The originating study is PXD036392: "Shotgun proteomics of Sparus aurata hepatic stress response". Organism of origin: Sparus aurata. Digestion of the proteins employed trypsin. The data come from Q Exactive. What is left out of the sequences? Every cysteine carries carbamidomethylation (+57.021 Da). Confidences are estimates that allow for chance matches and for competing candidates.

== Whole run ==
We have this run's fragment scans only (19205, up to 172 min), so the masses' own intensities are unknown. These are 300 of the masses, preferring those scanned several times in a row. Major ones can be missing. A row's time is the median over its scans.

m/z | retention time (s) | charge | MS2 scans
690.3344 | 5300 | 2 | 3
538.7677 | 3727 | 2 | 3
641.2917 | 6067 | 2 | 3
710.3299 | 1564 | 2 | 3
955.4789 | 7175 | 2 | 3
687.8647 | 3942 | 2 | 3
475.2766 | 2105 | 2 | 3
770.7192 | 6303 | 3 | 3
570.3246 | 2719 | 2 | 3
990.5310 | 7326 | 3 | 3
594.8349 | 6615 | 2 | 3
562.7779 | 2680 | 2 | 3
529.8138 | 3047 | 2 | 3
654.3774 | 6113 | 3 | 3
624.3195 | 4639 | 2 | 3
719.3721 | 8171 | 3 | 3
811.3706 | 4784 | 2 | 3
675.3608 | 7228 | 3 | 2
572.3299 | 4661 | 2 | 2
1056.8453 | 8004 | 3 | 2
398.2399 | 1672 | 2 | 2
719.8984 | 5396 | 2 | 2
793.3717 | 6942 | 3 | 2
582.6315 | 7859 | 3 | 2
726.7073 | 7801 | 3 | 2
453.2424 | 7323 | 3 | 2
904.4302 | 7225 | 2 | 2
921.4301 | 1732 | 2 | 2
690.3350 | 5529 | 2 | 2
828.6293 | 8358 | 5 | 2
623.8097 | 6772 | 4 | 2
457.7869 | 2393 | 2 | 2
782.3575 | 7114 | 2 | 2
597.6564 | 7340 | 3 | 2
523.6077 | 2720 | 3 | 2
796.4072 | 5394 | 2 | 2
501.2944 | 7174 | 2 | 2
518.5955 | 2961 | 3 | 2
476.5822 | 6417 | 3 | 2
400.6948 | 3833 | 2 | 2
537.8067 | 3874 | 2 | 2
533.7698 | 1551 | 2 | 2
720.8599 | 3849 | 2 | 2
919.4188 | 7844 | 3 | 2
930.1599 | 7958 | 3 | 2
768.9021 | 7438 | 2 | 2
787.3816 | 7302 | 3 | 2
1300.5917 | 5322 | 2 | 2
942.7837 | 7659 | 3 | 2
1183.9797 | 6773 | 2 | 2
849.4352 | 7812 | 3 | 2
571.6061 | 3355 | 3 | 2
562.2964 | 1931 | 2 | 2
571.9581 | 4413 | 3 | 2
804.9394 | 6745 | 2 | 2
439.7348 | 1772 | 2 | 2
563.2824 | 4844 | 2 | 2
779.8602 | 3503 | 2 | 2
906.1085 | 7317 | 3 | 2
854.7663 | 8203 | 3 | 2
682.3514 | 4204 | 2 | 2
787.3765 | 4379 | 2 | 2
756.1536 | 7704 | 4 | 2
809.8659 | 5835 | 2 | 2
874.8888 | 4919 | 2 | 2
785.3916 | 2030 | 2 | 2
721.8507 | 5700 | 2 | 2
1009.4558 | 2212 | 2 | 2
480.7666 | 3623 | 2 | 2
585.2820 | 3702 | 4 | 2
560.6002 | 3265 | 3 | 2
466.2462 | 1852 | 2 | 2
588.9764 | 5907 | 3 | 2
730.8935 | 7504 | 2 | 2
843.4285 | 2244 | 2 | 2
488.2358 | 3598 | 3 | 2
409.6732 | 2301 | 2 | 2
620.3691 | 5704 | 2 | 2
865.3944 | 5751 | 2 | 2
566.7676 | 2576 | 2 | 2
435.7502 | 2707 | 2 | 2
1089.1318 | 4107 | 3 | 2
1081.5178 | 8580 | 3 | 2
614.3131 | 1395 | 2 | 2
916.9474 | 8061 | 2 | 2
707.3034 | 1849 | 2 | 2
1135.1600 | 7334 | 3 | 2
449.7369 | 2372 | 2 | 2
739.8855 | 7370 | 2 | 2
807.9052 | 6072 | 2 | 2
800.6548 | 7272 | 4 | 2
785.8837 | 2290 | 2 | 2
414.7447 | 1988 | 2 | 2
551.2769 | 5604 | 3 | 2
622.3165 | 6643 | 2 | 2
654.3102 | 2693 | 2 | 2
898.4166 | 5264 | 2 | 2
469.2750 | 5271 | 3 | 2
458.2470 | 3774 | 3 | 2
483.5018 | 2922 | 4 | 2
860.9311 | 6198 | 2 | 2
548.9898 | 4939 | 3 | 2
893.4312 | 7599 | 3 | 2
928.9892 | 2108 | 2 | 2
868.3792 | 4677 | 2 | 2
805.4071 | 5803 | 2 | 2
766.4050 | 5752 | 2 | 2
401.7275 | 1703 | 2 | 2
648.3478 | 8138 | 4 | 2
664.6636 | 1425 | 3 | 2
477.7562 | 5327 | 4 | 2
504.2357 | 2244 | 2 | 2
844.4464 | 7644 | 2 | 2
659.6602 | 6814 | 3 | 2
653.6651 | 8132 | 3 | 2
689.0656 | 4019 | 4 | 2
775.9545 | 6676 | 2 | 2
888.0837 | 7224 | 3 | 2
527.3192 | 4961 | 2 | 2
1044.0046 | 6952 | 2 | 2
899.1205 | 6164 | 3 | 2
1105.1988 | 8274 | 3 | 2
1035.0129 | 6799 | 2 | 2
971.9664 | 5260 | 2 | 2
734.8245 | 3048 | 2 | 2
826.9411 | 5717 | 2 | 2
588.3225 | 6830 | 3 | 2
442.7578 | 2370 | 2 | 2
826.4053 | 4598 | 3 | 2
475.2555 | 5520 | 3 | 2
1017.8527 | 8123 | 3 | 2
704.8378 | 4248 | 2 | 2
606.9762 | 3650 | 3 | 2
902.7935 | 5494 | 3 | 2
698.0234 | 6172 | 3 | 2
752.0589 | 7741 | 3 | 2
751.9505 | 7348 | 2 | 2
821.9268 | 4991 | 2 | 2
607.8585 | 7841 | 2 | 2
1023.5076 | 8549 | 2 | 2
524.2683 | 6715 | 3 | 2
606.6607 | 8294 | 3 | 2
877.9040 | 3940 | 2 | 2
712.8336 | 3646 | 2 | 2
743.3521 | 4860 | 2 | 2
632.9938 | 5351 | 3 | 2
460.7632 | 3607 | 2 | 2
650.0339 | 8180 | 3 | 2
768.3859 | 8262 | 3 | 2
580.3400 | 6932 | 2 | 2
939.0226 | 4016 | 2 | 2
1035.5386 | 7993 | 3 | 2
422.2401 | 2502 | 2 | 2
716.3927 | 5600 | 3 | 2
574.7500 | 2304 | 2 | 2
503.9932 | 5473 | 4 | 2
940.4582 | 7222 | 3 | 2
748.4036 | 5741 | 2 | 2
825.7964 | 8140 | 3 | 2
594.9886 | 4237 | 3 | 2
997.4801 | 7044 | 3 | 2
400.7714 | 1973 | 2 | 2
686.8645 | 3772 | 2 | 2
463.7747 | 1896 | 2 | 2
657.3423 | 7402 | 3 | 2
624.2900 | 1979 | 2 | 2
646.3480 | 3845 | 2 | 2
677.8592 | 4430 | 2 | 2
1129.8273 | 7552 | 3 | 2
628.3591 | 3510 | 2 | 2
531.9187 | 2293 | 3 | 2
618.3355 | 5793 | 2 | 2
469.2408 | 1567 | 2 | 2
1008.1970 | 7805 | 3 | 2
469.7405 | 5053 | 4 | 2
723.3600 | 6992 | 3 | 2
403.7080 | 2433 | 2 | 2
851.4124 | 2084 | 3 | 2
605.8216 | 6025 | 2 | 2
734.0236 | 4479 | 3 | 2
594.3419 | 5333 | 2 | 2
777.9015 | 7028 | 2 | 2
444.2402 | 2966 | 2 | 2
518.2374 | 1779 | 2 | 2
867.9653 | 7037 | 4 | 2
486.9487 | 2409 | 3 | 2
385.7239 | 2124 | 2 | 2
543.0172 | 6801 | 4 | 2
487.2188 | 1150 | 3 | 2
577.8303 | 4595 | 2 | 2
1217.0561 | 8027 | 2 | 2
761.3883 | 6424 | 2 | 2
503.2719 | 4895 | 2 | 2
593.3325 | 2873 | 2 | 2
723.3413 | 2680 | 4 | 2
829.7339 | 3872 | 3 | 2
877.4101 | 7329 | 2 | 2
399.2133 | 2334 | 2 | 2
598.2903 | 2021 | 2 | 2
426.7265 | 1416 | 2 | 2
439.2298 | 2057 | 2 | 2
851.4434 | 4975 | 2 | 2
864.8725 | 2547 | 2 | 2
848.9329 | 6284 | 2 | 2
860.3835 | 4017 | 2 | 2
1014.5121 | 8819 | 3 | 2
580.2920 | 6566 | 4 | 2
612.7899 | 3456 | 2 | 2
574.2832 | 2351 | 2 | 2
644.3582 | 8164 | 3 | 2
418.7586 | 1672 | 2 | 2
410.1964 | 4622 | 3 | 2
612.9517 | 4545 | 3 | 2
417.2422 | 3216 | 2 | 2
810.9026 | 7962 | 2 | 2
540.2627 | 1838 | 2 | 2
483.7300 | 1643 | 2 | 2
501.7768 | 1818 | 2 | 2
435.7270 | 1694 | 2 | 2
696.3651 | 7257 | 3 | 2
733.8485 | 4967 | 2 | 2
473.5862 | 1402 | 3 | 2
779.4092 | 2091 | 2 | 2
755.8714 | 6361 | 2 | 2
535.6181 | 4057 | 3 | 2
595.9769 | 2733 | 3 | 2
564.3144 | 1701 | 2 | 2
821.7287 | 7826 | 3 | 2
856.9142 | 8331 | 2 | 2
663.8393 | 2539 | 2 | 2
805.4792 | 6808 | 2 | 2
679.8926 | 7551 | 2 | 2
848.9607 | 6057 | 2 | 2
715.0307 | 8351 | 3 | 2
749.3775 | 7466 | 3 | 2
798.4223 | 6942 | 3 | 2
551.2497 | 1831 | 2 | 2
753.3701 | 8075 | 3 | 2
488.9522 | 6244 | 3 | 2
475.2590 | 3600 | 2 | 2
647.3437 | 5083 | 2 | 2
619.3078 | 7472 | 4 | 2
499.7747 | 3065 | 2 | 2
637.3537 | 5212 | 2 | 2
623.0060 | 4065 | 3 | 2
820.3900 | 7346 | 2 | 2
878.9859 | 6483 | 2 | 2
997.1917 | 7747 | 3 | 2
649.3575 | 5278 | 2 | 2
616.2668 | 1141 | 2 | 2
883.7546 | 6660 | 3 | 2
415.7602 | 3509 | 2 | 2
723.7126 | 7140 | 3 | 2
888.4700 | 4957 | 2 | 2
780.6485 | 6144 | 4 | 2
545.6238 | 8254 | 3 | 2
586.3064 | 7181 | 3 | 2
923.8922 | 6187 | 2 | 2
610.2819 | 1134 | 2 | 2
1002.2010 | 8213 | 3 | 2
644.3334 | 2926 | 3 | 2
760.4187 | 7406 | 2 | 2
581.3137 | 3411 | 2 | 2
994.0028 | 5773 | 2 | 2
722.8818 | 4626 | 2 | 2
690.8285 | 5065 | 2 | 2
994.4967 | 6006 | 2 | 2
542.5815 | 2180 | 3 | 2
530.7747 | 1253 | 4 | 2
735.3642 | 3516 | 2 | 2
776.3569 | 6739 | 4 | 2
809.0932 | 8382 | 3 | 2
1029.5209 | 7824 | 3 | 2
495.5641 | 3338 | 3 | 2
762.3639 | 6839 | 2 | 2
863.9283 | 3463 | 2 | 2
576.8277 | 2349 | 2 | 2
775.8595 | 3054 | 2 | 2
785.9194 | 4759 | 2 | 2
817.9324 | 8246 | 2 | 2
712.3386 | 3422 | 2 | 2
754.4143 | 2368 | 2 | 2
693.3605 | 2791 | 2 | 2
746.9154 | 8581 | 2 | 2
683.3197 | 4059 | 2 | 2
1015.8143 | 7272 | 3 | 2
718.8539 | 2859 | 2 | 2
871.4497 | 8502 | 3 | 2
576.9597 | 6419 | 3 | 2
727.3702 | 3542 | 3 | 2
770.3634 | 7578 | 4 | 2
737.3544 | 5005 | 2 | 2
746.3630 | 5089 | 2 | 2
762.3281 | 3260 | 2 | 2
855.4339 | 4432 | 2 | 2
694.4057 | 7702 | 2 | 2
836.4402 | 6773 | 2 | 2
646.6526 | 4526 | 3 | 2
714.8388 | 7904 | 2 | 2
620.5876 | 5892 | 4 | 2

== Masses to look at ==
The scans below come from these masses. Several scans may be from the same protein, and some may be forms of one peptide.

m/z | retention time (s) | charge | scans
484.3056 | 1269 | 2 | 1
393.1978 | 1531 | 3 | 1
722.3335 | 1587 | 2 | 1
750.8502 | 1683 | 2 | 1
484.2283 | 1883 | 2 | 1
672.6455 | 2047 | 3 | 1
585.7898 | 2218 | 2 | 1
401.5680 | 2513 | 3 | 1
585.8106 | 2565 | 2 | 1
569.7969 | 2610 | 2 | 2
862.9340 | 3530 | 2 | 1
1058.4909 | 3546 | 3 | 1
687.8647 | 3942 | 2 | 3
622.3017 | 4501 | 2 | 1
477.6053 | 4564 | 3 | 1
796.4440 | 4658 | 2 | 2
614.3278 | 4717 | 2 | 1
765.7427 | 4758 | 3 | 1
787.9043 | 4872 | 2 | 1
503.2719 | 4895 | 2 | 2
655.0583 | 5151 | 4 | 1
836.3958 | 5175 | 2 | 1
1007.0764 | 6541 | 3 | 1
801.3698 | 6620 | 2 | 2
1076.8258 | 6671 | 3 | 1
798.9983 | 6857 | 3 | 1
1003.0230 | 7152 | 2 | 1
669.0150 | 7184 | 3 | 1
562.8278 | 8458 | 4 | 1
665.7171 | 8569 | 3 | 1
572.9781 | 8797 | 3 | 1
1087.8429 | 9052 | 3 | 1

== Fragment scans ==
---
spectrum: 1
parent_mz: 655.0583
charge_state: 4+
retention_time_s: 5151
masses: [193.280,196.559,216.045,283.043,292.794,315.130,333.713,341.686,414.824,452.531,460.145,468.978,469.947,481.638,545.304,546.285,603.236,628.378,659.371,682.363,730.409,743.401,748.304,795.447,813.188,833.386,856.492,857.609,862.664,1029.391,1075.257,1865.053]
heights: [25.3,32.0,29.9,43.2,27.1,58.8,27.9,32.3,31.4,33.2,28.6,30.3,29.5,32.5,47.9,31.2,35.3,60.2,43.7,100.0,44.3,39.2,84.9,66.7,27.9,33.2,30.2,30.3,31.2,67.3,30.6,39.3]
What each peak is: y4 (545.304) | y5 +H (682.363) | y5²⁺ (341.686) | y6 +I (795.447) | b9-NH3 (1029.391)
Peptide matches:
- QPSMTDRDDMPYTNAVIHEIQR: tentative

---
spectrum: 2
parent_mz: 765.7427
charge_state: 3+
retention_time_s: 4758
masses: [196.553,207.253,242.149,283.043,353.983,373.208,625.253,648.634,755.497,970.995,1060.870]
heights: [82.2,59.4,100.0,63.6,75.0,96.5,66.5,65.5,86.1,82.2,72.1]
What each peak is: y3 +PEK (373.208) | y16²⁺ (970.995) | b3 +GAI (242.149)
Peptide matches:
- GAIITNIRTEHDVNIQFPEK: tentative

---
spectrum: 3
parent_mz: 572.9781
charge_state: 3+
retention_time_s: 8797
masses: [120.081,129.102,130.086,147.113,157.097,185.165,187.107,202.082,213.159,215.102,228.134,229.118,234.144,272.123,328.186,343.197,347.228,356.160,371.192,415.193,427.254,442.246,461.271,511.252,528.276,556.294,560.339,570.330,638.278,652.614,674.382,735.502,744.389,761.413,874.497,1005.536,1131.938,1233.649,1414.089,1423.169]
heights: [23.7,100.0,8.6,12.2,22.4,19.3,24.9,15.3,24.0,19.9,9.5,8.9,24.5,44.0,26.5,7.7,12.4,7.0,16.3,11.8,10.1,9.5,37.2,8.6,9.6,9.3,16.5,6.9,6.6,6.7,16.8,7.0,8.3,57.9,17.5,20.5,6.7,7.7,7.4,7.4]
What each peak is: y1 +K (147.113) | y2 +S (234.144) | y3 +L (347.228) | y4 +N (461.271) | y5 +V (560.339) | y6 +N (674.382) | y7 +S (761.413) | y8 +L (874.497) | y9 +M (1005.536) | y11 +VE (1233.649) | b2 +GV (157.097) | b3 +D (272.123) | b4 +V (371.192) | y1-NH3 (130.086) | y7-NH3 (744.389) | a2 (129.102) | a4 (343.197) | VI-CO internal (185.165) | VD-CO internal (187.107) | SN internal (202.082) | VI internal (213.159) | VD internal (215.102) | NL internal (228.134) | VE internal (229.118) | DVI internal (328.186) | SNVN internal (415.193) | VDVI internal (427.254)
Peptide matches:
- GVDVIVEMLSNVNLSK: confident

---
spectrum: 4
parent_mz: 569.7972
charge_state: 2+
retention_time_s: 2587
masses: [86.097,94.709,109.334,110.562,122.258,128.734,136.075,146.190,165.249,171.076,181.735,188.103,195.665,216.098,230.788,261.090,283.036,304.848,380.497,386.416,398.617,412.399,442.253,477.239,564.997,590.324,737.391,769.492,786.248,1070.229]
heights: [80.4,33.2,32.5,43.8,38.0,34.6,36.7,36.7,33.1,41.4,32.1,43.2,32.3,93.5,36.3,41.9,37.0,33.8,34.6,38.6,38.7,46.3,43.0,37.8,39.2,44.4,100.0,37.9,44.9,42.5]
What each peak is: y4 (477.239) | y5 +I (590.324) | y6 +F (737.391) | b2 +NT (216.098) | a2 (188.103) | imm(L/I) (86.097)
Peptide matches:
- NTSVFINTSR: fairly confident

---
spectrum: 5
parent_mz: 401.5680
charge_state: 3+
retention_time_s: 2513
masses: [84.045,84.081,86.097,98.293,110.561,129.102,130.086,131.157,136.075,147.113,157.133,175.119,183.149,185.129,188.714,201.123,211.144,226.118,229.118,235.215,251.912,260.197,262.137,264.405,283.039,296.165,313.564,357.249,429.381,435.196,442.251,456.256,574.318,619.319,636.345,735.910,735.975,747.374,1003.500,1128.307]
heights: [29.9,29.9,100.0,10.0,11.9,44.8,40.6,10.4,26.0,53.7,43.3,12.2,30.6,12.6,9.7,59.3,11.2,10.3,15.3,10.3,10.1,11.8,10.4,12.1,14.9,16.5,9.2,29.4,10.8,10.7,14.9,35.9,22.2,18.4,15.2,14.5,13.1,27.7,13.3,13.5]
What each peak is: y1 +K (147.113) | y2 +L (260.197) | y3 +P (357.249) | b2 +AI (185.129) | b4 +RD (456.256) | b5 +Y (619.319) | b6 +Q (747.374) | y1-H2O (129.102) | y1-NH3 (130.086) | a2 (157.133) | PL-CO internal (183.149) | PL internal (211.144) | RDY internal (435.196) | imm(Q-NH3) (84.045) | imm(K-NH3) (84.081) | imm(L/I) (86.097) | imm(Y) (136.075)
Peptide matches:
- AIRDYQVPLK: confident

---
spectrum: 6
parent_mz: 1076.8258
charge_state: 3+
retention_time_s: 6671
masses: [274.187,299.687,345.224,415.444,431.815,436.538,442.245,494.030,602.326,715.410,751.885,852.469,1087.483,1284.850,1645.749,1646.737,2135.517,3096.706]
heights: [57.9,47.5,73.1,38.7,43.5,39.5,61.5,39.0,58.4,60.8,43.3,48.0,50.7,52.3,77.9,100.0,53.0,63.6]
What each peak is: y3 +GLR (345.224) | y5 +QE (602.326) | y6 +L (715.410) | y7 +H (852.469) | y13 (1645.749)
Peptide matches:
- AGLGEGGTGGYVASGYSVYEEENEHLQEGLR: tentative

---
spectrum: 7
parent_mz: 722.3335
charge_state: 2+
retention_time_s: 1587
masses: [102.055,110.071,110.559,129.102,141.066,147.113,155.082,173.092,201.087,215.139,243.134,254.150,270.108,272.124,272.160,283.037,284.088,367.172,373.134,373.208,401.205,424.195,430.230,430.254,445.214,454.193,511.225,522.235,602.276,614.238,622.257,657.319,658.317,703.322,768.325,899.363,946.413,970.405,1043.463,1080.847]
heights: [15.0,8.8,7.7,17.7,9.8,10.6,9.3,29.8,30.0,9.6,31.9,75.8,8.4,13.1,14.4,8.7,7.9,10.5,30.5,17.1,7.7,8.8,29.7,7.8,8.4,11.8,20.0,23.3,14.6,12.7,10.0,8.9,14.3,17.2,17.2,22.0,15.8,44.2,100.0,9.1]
What each peak is: -
Peptide matches: none found
Some peaks fit a peptide that may have been co-isolated: AEGDVAMEQSGPHN (2+), giving b2 (201.087) | y3 (367.172) | b4 (373.134) | y4 (424.195) | y5 (511.225) | y7 (768.325) | y8 (899.363) | y9 (970.405)

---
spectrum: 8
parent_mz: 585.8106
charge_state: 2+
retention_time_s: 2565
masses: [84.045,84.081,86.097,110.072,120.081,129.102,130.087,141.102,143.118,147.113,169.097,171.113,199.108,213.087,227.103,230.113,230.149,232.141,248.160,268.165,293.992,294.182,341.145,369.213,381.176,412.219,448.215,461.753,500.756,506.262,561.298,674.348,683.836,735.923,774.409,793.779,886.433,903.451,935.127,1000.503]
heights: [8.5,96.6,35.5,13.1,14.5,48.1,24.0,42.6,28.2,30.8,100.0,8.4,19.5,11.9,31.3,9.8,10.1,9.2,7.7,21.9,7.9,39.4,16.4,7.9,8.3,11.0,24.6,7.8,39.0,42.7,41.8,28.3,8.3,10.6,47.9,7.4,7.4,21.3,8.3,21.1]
What each peak is: y2 +GR (232.141) | y4 +SE (448.215) | y5 +I (561.298) | y7 +NV (774.409) | y8 +E (903.451) | y9 +P (1000.503) | y9²⁺ (500.756) | b2 +AV (171.113) | b3 +P (268.165) | y8-NH3 (886.433) | a2 (143.118) | PEN internal (341.145) | imm(E-H2O) (84.045) | imm(L/I) (86.097)
Peptide matches:
- AVPENVISEGR: confident

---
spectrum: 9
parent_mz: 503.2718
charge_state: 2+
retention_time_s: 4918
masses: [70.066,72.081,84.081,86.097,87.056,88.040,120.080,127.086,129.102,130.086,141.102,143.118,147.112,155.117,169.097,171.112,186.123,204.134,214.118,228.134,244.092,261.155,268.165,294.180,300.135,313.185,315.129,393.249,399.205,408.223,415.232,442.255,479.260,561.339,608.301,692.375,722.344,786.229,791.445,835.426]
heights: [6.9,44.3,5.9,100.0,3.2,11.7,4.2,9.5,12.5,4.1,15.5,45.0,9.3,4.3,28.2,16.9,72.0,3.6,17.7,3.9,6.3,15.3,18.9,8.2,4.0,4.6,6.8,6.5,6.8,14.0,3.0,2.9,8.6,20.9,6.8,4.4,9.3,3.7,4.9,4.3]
What each peak is: y1 +K (147.112) | y2 +G (204.134) | y3 +G (261.155) | y4 +F (408.223) | y5 +A (479.260) | y6 +E (608.301) | y7 +N (722.344) | y8 +L (835.426) | b2 +GL (171.112) | y1-H2O (129.102) | y1-NH3 (130.086) | y2-H2O (186.123) | a2 (143.118) | LN internal (228.134) | NE internal (244.092) | NEA internal (315.129) | imm(K-NH3) (84.081) | imm(L/I) (86.097) | imm(N) (87.056) | imm(F) (120.080)
Peptide matches:
- GLLNEAFGGK: confident

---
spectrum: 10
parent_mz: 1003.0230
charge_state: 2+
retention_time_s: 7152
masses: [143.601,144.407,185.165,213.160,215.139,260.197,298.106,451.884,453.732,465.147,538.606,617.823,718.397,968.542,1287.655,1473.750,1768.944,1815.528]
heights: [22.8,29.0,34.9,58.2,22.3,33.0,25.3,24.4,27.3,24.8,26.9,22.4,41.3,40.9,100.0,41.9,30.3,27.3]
What each peak is: y2 +LK (260.197) | y6 (718.397) | y8 +HL (968.542) | y13 (1473.750) | b2 +VL (213.160) | b12 (1287.655) | a2 (185.165)
Peptide matches:
- VLSTMSVGFDHLSLEELK: fairly confident

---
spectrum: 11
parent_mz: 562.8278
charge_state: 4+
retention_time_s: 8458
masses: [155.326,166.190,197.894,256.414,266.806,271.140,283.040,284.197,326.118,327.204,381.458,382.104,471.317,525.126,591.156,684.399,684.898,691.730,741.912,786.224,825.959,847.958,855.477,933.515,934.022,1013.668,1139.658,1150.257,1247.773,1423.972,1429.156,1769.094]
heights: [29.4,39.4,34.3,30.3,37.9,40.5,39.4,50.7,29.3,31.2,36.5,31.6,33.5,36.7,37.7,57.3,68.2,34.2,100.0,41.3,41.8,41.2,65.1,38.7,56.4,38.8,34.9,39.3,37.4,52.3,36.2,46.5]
What each peak is: y11²⁺ (684.399) | y12²⁺ +D (741.912) | y14²⁺ +NL (855.477) | y16²⁺ +GV (933.515) | b3 +LGL (284.197) | GVN internal (271.140) | VNL internal (327.204) | y11²⁺+i (684.898) | y16²⁺+i (934.022)
Peptide matches:
- LGLVGVNLDLNGVREWLKPR: fairly confident

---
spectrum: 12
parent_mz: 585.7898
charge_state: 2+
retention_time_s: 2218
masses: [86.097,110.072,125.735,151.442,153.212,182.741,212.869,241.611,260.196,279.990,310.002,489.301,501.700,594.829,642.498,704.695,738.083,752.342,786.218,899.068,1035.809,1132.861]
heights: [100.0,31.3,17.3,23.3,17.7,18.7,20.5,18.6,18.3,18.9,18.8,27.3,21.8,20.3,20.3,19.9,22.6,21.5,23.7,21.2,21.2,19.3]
What each peak is: y2 +IK (260.196) | y4 +TQ (489.301) | imm(L/I) (86.097)
Peptide matches:
- IEEM(+15.99)YTQIK: fairly confident

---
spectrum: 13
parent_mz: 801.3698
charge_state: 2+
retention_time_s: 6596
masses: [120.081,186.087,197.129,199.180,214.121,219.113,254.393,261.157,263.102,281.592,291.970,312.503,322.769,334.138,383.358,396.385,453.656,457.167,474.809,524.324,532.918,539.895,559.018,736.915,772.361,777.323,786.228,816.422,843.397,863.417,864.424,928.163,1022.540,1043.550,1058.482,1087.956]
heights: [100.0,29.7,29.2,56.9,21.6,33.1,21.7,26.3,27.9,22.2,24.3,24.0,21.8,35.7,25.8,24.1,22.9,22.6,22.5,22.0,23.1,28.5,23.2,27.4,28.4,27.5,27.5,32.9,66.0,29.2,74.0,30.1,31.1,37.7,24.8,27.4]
What each peak is: y2 +NK (261.157) | y7 (864.424) | b2 +AF (219.113) | b3 +D (334.138) | imm(F) (120.081)
Peptide matches:
- AFDSGM(+15.99)LPMEFVNK: fairly confident

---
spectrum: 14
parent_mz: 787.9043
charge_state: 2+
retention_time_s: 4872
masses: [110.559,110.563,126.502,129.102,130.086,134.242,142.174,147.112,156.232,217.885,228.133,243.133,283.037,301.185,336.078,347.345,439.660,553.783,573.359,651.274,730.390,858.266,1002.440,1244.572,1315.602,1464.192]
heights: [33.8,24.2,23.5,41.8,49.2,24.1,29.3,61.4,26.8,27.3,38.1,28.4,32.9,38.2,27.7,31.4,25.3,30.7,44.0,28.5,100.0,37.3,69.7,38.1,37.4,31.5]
What each peak is: y1 +K (147.112) | y5 (573.359) | y13²⁺ (730.390) | b9 (1002.440) | b11 +LE (1244.572) | b12 +A (1315.602) | y1-H2O (129.102) | y1-NH3 (130.086) | LN internal (228.133) | LE internal (243.133)
Peptide matches:
- DTRESLNADLEALK: fairly confident

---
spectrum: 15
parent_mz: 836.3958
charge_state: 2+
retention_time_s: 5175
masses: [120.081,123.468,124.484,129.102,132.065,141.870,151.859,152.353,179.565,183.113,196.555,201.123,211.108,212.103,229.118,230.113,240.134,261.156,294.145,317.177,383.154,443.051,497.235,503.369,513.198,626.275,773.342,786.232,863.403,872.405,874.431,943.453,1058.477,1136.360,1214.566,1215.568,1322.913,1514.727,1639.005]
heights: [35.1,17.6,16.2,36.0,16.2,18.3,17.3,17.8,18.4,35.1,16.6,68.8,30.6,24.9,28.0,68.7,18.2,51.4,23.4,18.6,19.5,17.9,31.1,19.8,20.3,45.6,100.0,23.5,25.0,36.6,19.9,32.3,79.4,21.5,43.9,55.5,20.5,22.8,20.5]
What each peak is: y2 +NK (261.156) | y5 +SYD (626.275) | y6 +F (773.342) | y7 +V (872.405) | y8 +A (943.453) | y9 +D (1058.477) | y11 +GV (1214.566) | b2 +EV (229.118) | y1-H2O (129.102) | b2-H2O (211.108) | b5-H2O (497.235) | a2 (201.123) | TQ-H2O internal (212.103) | TQ internal (230.113) | FSYD internal (513.198) | imm(F) (120.081) | y11+i (1215.568)
Peptide matches:
- EVTQGVDAVFSYDNK: confident

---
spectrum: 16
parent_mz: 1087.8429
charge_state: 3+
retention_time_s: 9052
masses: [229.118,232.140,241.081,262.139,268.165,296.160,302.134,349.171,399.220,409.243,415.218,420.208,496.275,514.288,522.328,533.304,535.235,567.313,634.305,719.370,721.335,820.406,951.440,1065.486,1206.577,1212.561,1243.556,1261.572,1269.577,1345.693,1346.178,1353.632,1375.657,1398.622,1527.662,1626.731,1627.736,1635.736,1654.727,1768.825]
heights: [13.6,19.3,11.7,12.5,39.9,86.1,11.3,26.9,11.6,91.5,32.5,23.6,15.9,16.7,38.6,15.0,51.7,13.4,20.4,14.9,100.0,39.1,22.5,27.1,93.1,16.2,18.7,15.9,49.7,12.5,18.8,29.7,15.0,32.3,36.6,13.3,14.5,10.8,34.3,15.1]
What each peak is: y2 +DK (262.139) | y3 +S (349.171) | y4 +A (420.208) | y5 +D (535.235) | y6 +V (634.305) | y7 +S (721.335) | y8 +V (820.406) | y9 +M (951.440) | y10 +N (1065.486) | y11 +F (1212.561) | y12 +G (1269.577) | y13 +E (1398.622) | y14 +E (1527.662) | y15 +V (1626.731) | b4 (415.218) | b5 +V (514.288) | b13 (1261.572) | b5-H2O (496.275) | b6-H2O (567.313) | b13-H2O (1243.556) | LD internal (229.118) | VDS internal (302.134) | LDVA internal (399.220) | y15+i (1627.736)
Peptide matches:
- SVLDVACGTGVDSIM(+15.99)LVEEGFNMVSVDASDK selected as M+1: confident

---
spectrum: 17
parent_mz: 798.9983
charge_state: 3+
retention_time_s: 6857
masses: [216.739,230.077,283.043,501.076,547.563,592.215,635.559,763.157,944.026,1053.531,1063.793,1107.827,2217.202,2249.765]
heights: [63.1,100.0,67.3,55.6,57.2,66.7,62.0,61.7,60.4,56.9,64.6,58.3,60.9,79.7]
What each peak is: y6 (592.215) | b2 +DN (230.077)
Peptide matches:
- DNLTLWTSENQADEGETGDGEN: tentative

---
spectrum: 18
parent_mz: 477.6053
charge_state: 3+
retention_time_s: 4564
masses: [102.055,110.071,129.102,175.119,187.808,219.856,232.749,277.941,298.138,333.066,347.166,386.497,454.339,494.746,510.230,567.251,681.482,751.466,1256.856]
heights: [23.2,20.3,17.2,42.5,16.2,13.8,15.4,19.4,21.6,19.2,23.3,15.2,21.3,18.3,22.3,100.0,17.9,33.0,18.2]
What each peak is: y1 +R (175.119) | y3 +GD (347.166) | y4 +Y (510.230) | y5 +G (567.251) | b4 (454.339) | b7 +PAE (751.466) | PAE internal (298.138) | imm(E) (102.055)
Peptide matches:
- KLVIPAELGYGDR: confident

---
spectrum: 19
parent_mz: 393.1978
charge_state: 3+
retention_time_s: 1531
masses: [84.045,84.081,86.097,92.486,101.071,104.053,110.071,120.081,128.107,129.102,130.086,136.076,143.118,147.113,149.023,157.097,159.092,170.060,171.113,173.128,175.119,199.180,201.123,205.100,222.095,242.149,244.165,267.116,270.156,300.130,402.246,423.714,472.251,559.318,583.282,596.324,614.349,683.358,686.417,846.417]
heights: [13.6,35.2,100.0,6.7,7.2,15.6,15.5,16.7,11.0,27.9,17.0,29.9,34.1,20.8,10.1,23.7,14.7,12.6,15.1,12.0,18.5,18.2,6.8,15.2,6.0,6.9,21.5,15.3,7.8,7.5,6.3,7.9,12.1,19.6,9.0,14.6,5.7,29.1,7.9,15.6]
What each peak is: y1 +R (175.119) | y3 +NL (402.246) | y4²⁺ +H (270.156) | y5 +G (596.324) | y6 +S (683.358) | y7 +Y (846.417) | y7²⁺ (423.714) | b2 +VT (201.123) | a2 (173.128) | imm(L/I) (86.097) | imm(M) (104.053) | imm(H) (110.071) | imm(Y) (136.076)
Peptide matches:
- VTMYSGHNLR: confident

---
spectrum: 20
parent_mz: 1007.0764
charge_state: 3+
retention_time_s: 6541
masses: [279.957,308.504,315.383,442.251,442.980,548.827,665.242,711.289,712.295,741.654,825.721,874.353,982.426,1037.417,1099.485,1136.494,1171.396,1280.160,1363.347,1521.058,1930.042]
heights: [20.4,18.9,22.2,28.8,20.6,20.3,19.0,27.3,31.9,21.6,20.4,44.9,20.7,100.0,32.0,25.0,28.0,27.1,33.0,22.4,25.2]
What each peak is: y6 (711.289) | y7 +Y (874.353) | y8 +Y (1037.417) | y9 +V (1136.494)
Peptide matches:
- DSQSSDGSAQAPSEFGSNMVYYYDDGNK: tentative

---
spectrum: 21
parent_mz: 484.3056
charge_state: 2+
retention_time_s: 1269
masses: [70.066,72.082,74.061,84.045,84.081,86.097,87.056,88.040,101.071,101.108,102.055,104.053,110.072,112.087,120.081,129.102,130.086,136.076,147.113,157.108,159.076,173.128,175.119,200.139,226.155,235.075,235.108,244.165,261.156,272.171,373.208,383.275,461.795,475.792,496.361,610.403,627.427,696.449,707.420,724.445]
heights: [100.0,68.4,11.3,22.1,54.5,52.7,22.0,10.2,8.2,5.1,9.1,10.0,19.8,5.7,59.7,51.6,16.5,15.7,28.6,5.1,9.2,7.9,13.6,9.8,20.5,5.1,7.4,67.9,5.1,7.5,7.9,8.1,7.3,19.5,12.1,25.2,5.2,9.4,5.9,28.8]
What each peak is: y1 +K (147.113) | y2 +P (244.165) | b3 +RII (383.275) | b4 +L (496.361) | b5 +N (610.403) | b6 +N (724.445) | y1-H2O (129.102) | y1-NH3 (130.086) | y2-H2O (226.155) | b6-NH3 (707.420) | a6 (696.449) | precursor-NH3²⁺ (475.792) | imm(P) (70.066) | imm(K-NH3) (84.081) | imm(L/I) (86.097) | imm(N) (87.056) | imm(K) (101.108) | imm(R-NH3) (112.087)
Peptide matches:
- RIILNNPK: confident

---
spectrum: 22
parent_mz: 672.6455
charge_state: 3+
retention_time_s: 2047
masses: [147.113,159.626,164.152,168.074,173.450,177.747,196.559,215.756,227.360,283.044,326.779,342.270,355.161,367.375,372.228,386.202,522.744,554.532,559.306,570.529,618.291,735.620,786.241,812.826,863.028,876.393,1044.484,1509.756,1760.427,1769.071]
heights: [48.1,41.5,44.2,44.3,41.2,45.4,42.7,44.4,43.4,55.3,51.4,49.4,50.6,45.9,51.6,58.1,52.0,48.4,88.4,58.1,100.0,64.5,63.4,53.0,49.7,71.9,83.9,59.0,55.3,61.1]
What each peak is: y1 +K (147.113) | y5 (559.306) | y8 +SDD (876.393) | y10 +PA (1044.484) | y10²⁺ (522.744) | b5 (618.291) | PQE internal (355.161)
Peptide matches:
- KSECLPQEPASDDPESVK: fairly confident

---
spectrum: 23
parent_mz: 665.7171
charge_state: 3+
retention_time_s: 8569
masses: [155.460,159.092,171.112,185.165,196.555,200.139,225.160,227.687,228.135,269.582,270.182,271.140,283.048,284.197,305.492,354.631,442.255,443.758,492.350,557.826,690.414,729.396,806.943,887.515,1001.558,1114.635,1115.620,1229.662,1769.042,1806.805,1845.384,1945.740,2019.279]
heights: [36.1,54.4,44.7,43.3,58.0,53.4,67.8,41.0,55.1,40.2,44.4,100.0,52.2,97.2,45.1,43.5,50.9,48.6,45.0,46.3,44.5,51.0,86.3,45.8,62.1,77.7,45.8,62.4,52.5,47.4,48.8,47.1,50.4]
Against scan 11, the neutral mass is about 253.15 Da lighter. The peaks in common include scan 11's b3. Moved by the same mass, divided by the ion's charge: scan 11's y11²⁺ to 557.826 (y9²⁺ here), y16²⁺ to 806.943 (y14²⁺ here).
What each peak is: y7 (887.515) | y8 +N (1001.558) | y9 +L (1114.635) | y9²⁺ (557.826) | y10 +D (1229.662) | y14²⁺ (806.943) | b2 +LG (171.112) | b3 +L (284.197) | GLV internal (270.182) | GVN internal (271.140) | imm(W) (159.092)
Peptide matches:
- LGLVGVNLDLNGVREWLK: fairly confident

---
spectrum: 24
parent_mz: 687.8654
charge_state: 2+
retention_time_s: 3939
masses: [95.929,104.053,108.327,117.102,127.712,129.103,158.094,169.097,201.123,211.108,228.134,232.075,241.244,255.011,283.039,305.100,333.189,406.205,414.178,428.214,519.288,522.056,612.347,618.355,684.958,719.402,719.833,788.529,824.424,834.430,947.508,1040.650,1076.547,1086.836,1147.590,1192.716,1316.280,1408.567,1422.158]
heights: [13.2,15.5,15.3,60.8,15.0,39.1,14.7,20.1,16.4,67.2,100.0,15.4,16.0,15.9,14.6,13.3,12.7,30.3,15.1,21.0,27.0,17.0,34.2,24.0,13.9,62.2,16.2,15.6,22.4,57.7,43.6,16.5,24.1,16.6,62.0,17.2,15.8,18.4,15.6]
What each peak is: y4 (406.205) | y5 +I (519.288) | y6 +V (618.355) | y7 +T (719.402) | y8 +D (834.430) | y9 +I (947.508) | y10 +E (1076.547) | y11 +A (1147.590) | b2 +VQ (228.134) | b4 +AE (428.214) | y1-NH3 (158.094) | b2-NH3 (211.108) | TV internal (201.123)
Peptide matches:
- VQAEIDTVIGSSR: confident

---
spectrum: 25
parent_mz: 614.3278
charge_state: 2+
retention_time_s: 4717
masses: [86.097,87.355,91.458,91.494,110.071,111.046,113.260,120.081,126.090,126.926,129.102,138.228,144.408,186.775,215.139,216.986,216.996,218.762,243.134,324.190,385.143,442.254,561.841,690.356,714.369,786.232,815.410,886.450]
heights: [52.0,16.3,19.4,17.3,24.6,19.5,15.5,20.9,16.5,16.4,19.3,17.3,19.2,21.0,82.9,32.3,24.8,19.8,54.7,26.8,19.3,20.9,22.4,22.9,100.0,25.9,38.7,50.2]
What each peak is: y6 (714.369) | y7 +T (815.410) | y8 +A (886.450) | b2 +EL (243.134) | b3-H2O (324.190) | a2 (215.139) | imm(L/I) (86.097)
Peptide matches:
- ELVATPWNAAR: fairly confident

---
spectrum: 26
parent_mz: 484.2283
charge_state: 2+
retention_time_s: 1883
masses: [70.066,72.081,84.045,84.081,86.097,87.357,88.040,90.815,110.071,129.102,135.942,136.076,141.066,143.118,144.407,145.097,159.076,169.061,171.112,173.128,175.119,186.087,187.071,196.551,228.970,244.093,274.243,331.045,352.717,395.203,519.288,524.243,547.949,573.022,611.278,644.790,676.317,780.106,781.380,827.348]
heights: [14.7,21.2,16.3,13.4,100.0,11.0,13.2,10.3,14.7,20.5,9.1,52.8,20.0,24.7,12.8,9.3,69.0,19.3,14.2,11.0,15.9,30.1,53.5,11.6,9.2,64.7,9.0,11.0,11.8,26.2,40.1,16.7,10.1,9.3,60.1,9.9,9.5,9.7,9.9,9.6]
What each peak is: y1 +R (175.119) | y3 +GY (395.203) | y4 +E (524.243) | y5 +S (611.278) | y7 +GL (781.380) | b2 +DA (187.071) | b3 +G (244.093) | b2-H2O (169.061) | a1 (88.040) | a2 (159.076) | GL-CO internal (143.118) | GL internal (171.112) | imm(E-H2O) (84.045) | imm(L/I) (86.097) | imm(Y) (136.076)
Peptide matches:
- DAGLSEGYR: confident

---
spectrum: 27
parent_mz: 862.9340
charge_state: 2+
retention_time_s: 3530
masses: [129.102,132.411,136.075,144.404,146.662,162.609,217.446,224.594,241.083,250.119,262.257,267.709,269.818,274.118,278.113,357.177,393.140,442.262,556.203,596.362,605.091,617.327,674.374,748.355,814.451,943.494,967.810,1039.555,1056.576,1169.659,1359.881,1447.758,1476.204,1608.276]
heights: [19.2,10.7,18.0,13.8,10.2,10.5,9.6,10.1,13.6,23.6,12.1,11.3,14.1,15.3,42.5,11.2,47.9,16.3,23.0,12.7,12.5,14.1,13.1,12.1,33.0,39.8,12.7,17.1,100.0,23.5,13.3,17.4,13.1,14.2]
What each peak is: y8 (814.451) | y9 +E (943.494) | y10 +L (1056.576) | y11 +I (1169.659) | y13 +DY (1447.758) | b2 +NY (278.113) | b3 +D (393.140) | b4 +Y (556.203) | y1-H2O (129.102) | y10-NH3 (1039.555) | a2 (250.119) | imm(Y) (136.075)
Peptide matches:
- NYDYILETGRAPQGK: fairly confident

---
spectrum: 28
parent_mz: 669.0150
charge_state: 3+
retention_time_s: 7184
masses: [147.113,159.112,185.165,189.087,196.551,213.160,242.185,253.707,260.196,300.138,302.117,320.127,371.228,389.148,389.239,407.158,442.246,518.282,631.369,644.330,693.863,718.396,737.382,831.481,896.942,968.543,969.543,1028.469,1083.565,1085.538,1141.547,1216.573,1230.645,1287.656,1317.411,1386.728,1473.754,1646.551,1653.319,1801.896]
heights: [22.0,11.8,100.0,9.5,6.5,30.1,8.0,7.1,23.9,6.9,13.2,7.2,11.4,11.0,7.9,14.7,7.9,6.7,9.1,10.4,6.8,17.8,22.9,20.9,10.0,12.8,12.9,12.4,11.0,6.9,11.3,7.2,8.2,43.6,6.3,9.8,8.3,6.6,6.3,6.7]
Same neutral mass as scan 10, at another charge. The peaks in common include scan 10's b2, y2, y6, y8 and y13.
What each peak is: y1 +K (147.113) | y2 +L (260.196) | y3 +E (389.239) | y4 +E (518.282) | y5 +L (631.369) | y6 +S (718.396) | y7 +L (831.481) | y8 +H (968.543) | y9 +D (1083.565) | y10 +F (1230.645) | y12 +VG (1386.728) | y12²⁺ (693.863) | y13 +S (1473.754) | y13²⁺ (737.382) | y16²⁺ +STM (896.942) | b2 +VL (213.160) | b12²⁺ (644.330) | y2-H2O (242.185) | y3-H2O (371.228) | a2 (185.165) | ST internal (189.087) | STM-H2O internal (302.117) | STM internal (320.127) | STMS internal (407.158) | y8+i (969.543)
Peptide matches:
- VLSTMSVGFDHLSLEELK: confident

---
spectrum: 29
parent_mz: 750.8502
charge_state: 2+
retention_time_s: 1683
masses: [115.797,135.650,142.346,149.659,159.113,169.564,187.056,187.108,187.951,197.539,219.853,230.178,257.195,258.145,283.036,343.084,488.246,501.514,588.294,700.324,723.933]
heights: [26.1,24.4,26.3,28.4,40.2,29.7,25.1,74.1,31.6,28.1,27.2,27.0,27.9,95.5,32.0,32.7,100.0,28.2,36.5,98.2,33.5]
What each peak is: y4 (488.246) | y6 +PD (700.324) | b2 +SV (187.108) | b3 +A (258.145) | a2 (159.113)
Peptide matches:
- SVAVDNTNPDPESR: fairly confident

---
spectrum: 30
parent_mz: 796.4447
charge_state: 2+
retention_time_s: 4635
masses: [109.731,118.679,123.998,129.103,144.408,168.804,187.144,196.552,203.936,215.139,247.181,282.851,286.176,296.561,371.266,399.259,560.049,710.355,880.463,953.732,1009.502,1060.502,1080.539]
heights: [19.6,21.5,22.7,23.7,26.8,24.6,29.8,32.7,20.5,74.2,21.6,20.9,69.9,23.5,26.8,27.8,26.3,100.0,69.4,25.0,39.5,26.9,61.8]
What each peak is: y6 (710.355) | y8 +GI (880.463) | y9 +E (1009.502) | y10 +A (1080.539) | b2 +TI (215.139) | b3 +A (286.176) | b4 +I (399.259) | a2 (187.144) | a4 (371.266)
Peptide matches:
- TIAIIAEGIPEAHTR: confident

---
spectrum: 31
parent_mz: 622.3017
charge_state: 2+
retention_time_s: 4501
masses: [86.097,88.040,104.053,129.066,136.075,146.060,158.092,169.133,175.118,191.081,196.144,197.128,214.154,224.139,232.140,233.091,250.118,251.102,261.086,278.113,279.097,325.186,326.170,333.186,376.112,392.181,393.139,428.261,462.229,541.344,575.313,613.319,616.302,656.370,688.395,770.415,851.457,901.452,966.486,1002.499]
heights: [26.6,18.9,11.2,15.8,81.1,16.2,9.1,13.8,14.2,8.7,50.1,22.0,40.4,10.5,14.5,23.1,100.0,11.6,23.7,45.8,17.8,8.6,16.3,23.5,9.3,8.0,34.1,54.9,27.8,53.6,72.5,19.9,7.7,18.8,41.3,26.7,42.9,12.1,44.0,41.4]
Relative to scan 27, the neutral mass is about 481.26 Da lighter. Recurring here: scan 27's b2 and b3. Moved by the same mass: that scan's y8 to 333.186 (y3 here), y9 to 462.229 (y4 here), y10 to 575.313 (y5 here), y11 to 688.395 (y6 here), y13 to 966.486 (y8 here).
What each peak is: y1 +R (175.118) | y2 +G (232.140) | y3 +T (333.186) | y4 +E (462.229) | y5 +L (575.313) | y6 +I (688.395) | y7 +Y (851.457) | y8 +D (966.486) | b2 +NY (278.113) | b3 +D (393.139) | y1-NH3 (158.092) | b2-NH3 (261.086) | b3-NH3 (376.112) | a2 (250.118) | YD-CO internal (251.102) | YD internal (279.097) | DYI internal (392.181) | imm(L/I) (86.097) | imm(D) (88.040) | imm(Y) (136.075)
Peptide matches:
- NYDYILETGR: confident

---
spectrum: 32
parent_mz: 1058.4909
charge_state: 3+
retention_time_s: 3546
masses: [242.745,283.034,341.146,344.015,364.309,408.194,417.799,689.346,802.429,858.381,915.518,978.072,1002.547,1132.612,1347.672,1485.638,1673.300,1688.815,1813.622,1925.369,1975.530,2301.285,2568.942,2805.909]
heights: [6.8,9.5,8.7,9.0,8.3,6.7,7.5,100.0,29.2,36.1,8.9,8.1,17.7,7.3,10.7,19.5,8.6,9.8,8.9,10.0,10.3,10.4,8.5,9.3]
What each peak is: y7 (689.346) | y8 +L (802.429) | y9 +L (915.518) | y10 +S (1002.547) | y17 (1688.815) | b8 (858.381) | b14 (1485.638) | PQD internal (341.146)
Peptide matches:
- KTPDESAEPQDSAEPASSSQESLLPATDASK: tentative

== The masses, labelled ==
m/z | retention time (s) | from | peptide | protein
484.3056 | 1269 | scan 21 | RIILNNPK | ECHDC3
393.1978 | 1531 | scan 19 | VTMYSGHNLR | f11r.1
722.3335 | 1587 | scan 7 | unknown | -
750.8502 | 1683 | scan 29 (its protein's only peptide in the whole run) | SVAVDNTNPDPESR | pnkp (rests on one peptide)
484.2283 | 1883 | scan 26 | DAGLSEGYR | hint1
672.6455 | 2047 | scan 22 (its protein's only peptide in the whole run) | KSECLPQEPASDDPESVK | FAF2 (rests on one peptide)
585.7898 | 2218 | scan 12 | IEEM(+15.99)YTQIK | apoa1
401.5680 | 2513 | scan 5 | AIRDYQVPLK | ACLY
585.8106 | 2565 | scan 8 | AVPENVISEGR | Sulfurtransferase (A0A671WCE7)
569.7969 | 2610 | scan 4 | NTSVFINTSR | grhprb
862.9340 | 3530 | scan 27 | NYDYILETGRAPQGK | GNMT
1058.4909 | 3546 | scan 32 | KTPDESAEPQDSAEPASSSQESLLPATDASK (uncertain) | larp1b, if the peptide is right
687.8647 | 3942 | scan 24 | VQAEIDTVIGSSR | Cytochrome P450 2J6-like (A0A671VYF1)
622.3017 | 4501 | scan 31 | NYDYILETGR | GNMT
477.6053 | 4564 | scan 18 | KLVIPAELGYGDR | FKBP2
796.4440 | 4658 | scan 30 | TIAIIAEGIPEAHTR | ACLY
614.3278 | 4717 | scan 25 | ELVATPWNAAR | MST1
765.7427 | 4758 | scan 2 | GAIITNIRTEHDVNIQFPEK (uncertain) | HDLBP, if the peptide is right
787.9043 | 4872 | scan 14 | DTRESLNADLEALK | a variant or close relative of apoa1
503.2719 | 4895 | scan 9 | GLLNEAFGGK | GNMT
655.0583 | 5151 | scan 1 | QPSMTDRDDMPYTNAVIHEIQR (uncertain) | Cytochrome P450 2J6-like (A0A671VYF1), if the peptide is right
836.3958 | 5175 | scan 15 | EVTQGVDAVFSYDNK | hpxb
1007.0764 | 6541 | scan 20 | DSQSSDGSAQAPSEFGSNMVYYYDDGNK (uncertain) | larp1b, if the peptide is right
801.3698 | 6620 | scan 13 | AFDSGM(+15.99)LPMEFVNK | ACLY
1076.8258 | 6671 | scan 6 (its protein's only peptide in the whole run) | AGLGEGGTGGYVASGYSVYEEENEHLQEGLR (uncertain) | bet1, if the peptide is right (rests on one peptide)
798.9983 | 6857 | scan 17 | DNLTLWTSENQADEGETGDGEN (uncertain) | YWHAB, if the peptide is right
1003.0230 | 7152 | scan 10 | VLSTMSVGFDHLSLEELK | grhprb
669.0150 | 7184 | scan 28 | VLSTMSVGFDHLSLEELK | grhprb
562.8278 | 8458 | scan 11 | LGLVGVNLDLNGVREWLKPR | ACLY
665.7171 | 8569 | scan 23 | LGLVGVNLDLNGVREWLK | ACLY
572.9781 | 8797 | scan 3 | GVDVIVEMLSNVNLSK | CRYZ
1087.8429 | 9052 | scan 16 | SVLDVACGTGVDSIM(+15.99)LVEEGFNMVSVDASDK selected as M+1 | GNMT

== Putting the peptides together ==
- Scans 4, 10 and 28: 2 peptides of Glyoxylate reductase/hydroxypyruvate reductase (grhprb, A0A671UIE2). These scans cover residues 108-125 and 274-283 of its 366 residues.
- Scans 5, 11, 13, 23 and 30: 5 peptides of ATP-citrate synthase (ACLY, A0A671XM43). These scans cover residues 69-88, 360-369, 595-609 and 951-964 of its 1103 residues.
- Scans 9, 16, 27 and 31: 4 peptides of Glycine N-methyltransferase (GNMT, A0A671WPK4). These scans cover residues 61-91, 179-193 and 255-264 of its 295 residues.
- Scans 12 and 14: 2 peptides of Apolipoprotein A-I (apoa1, O42175) or of its close relatives.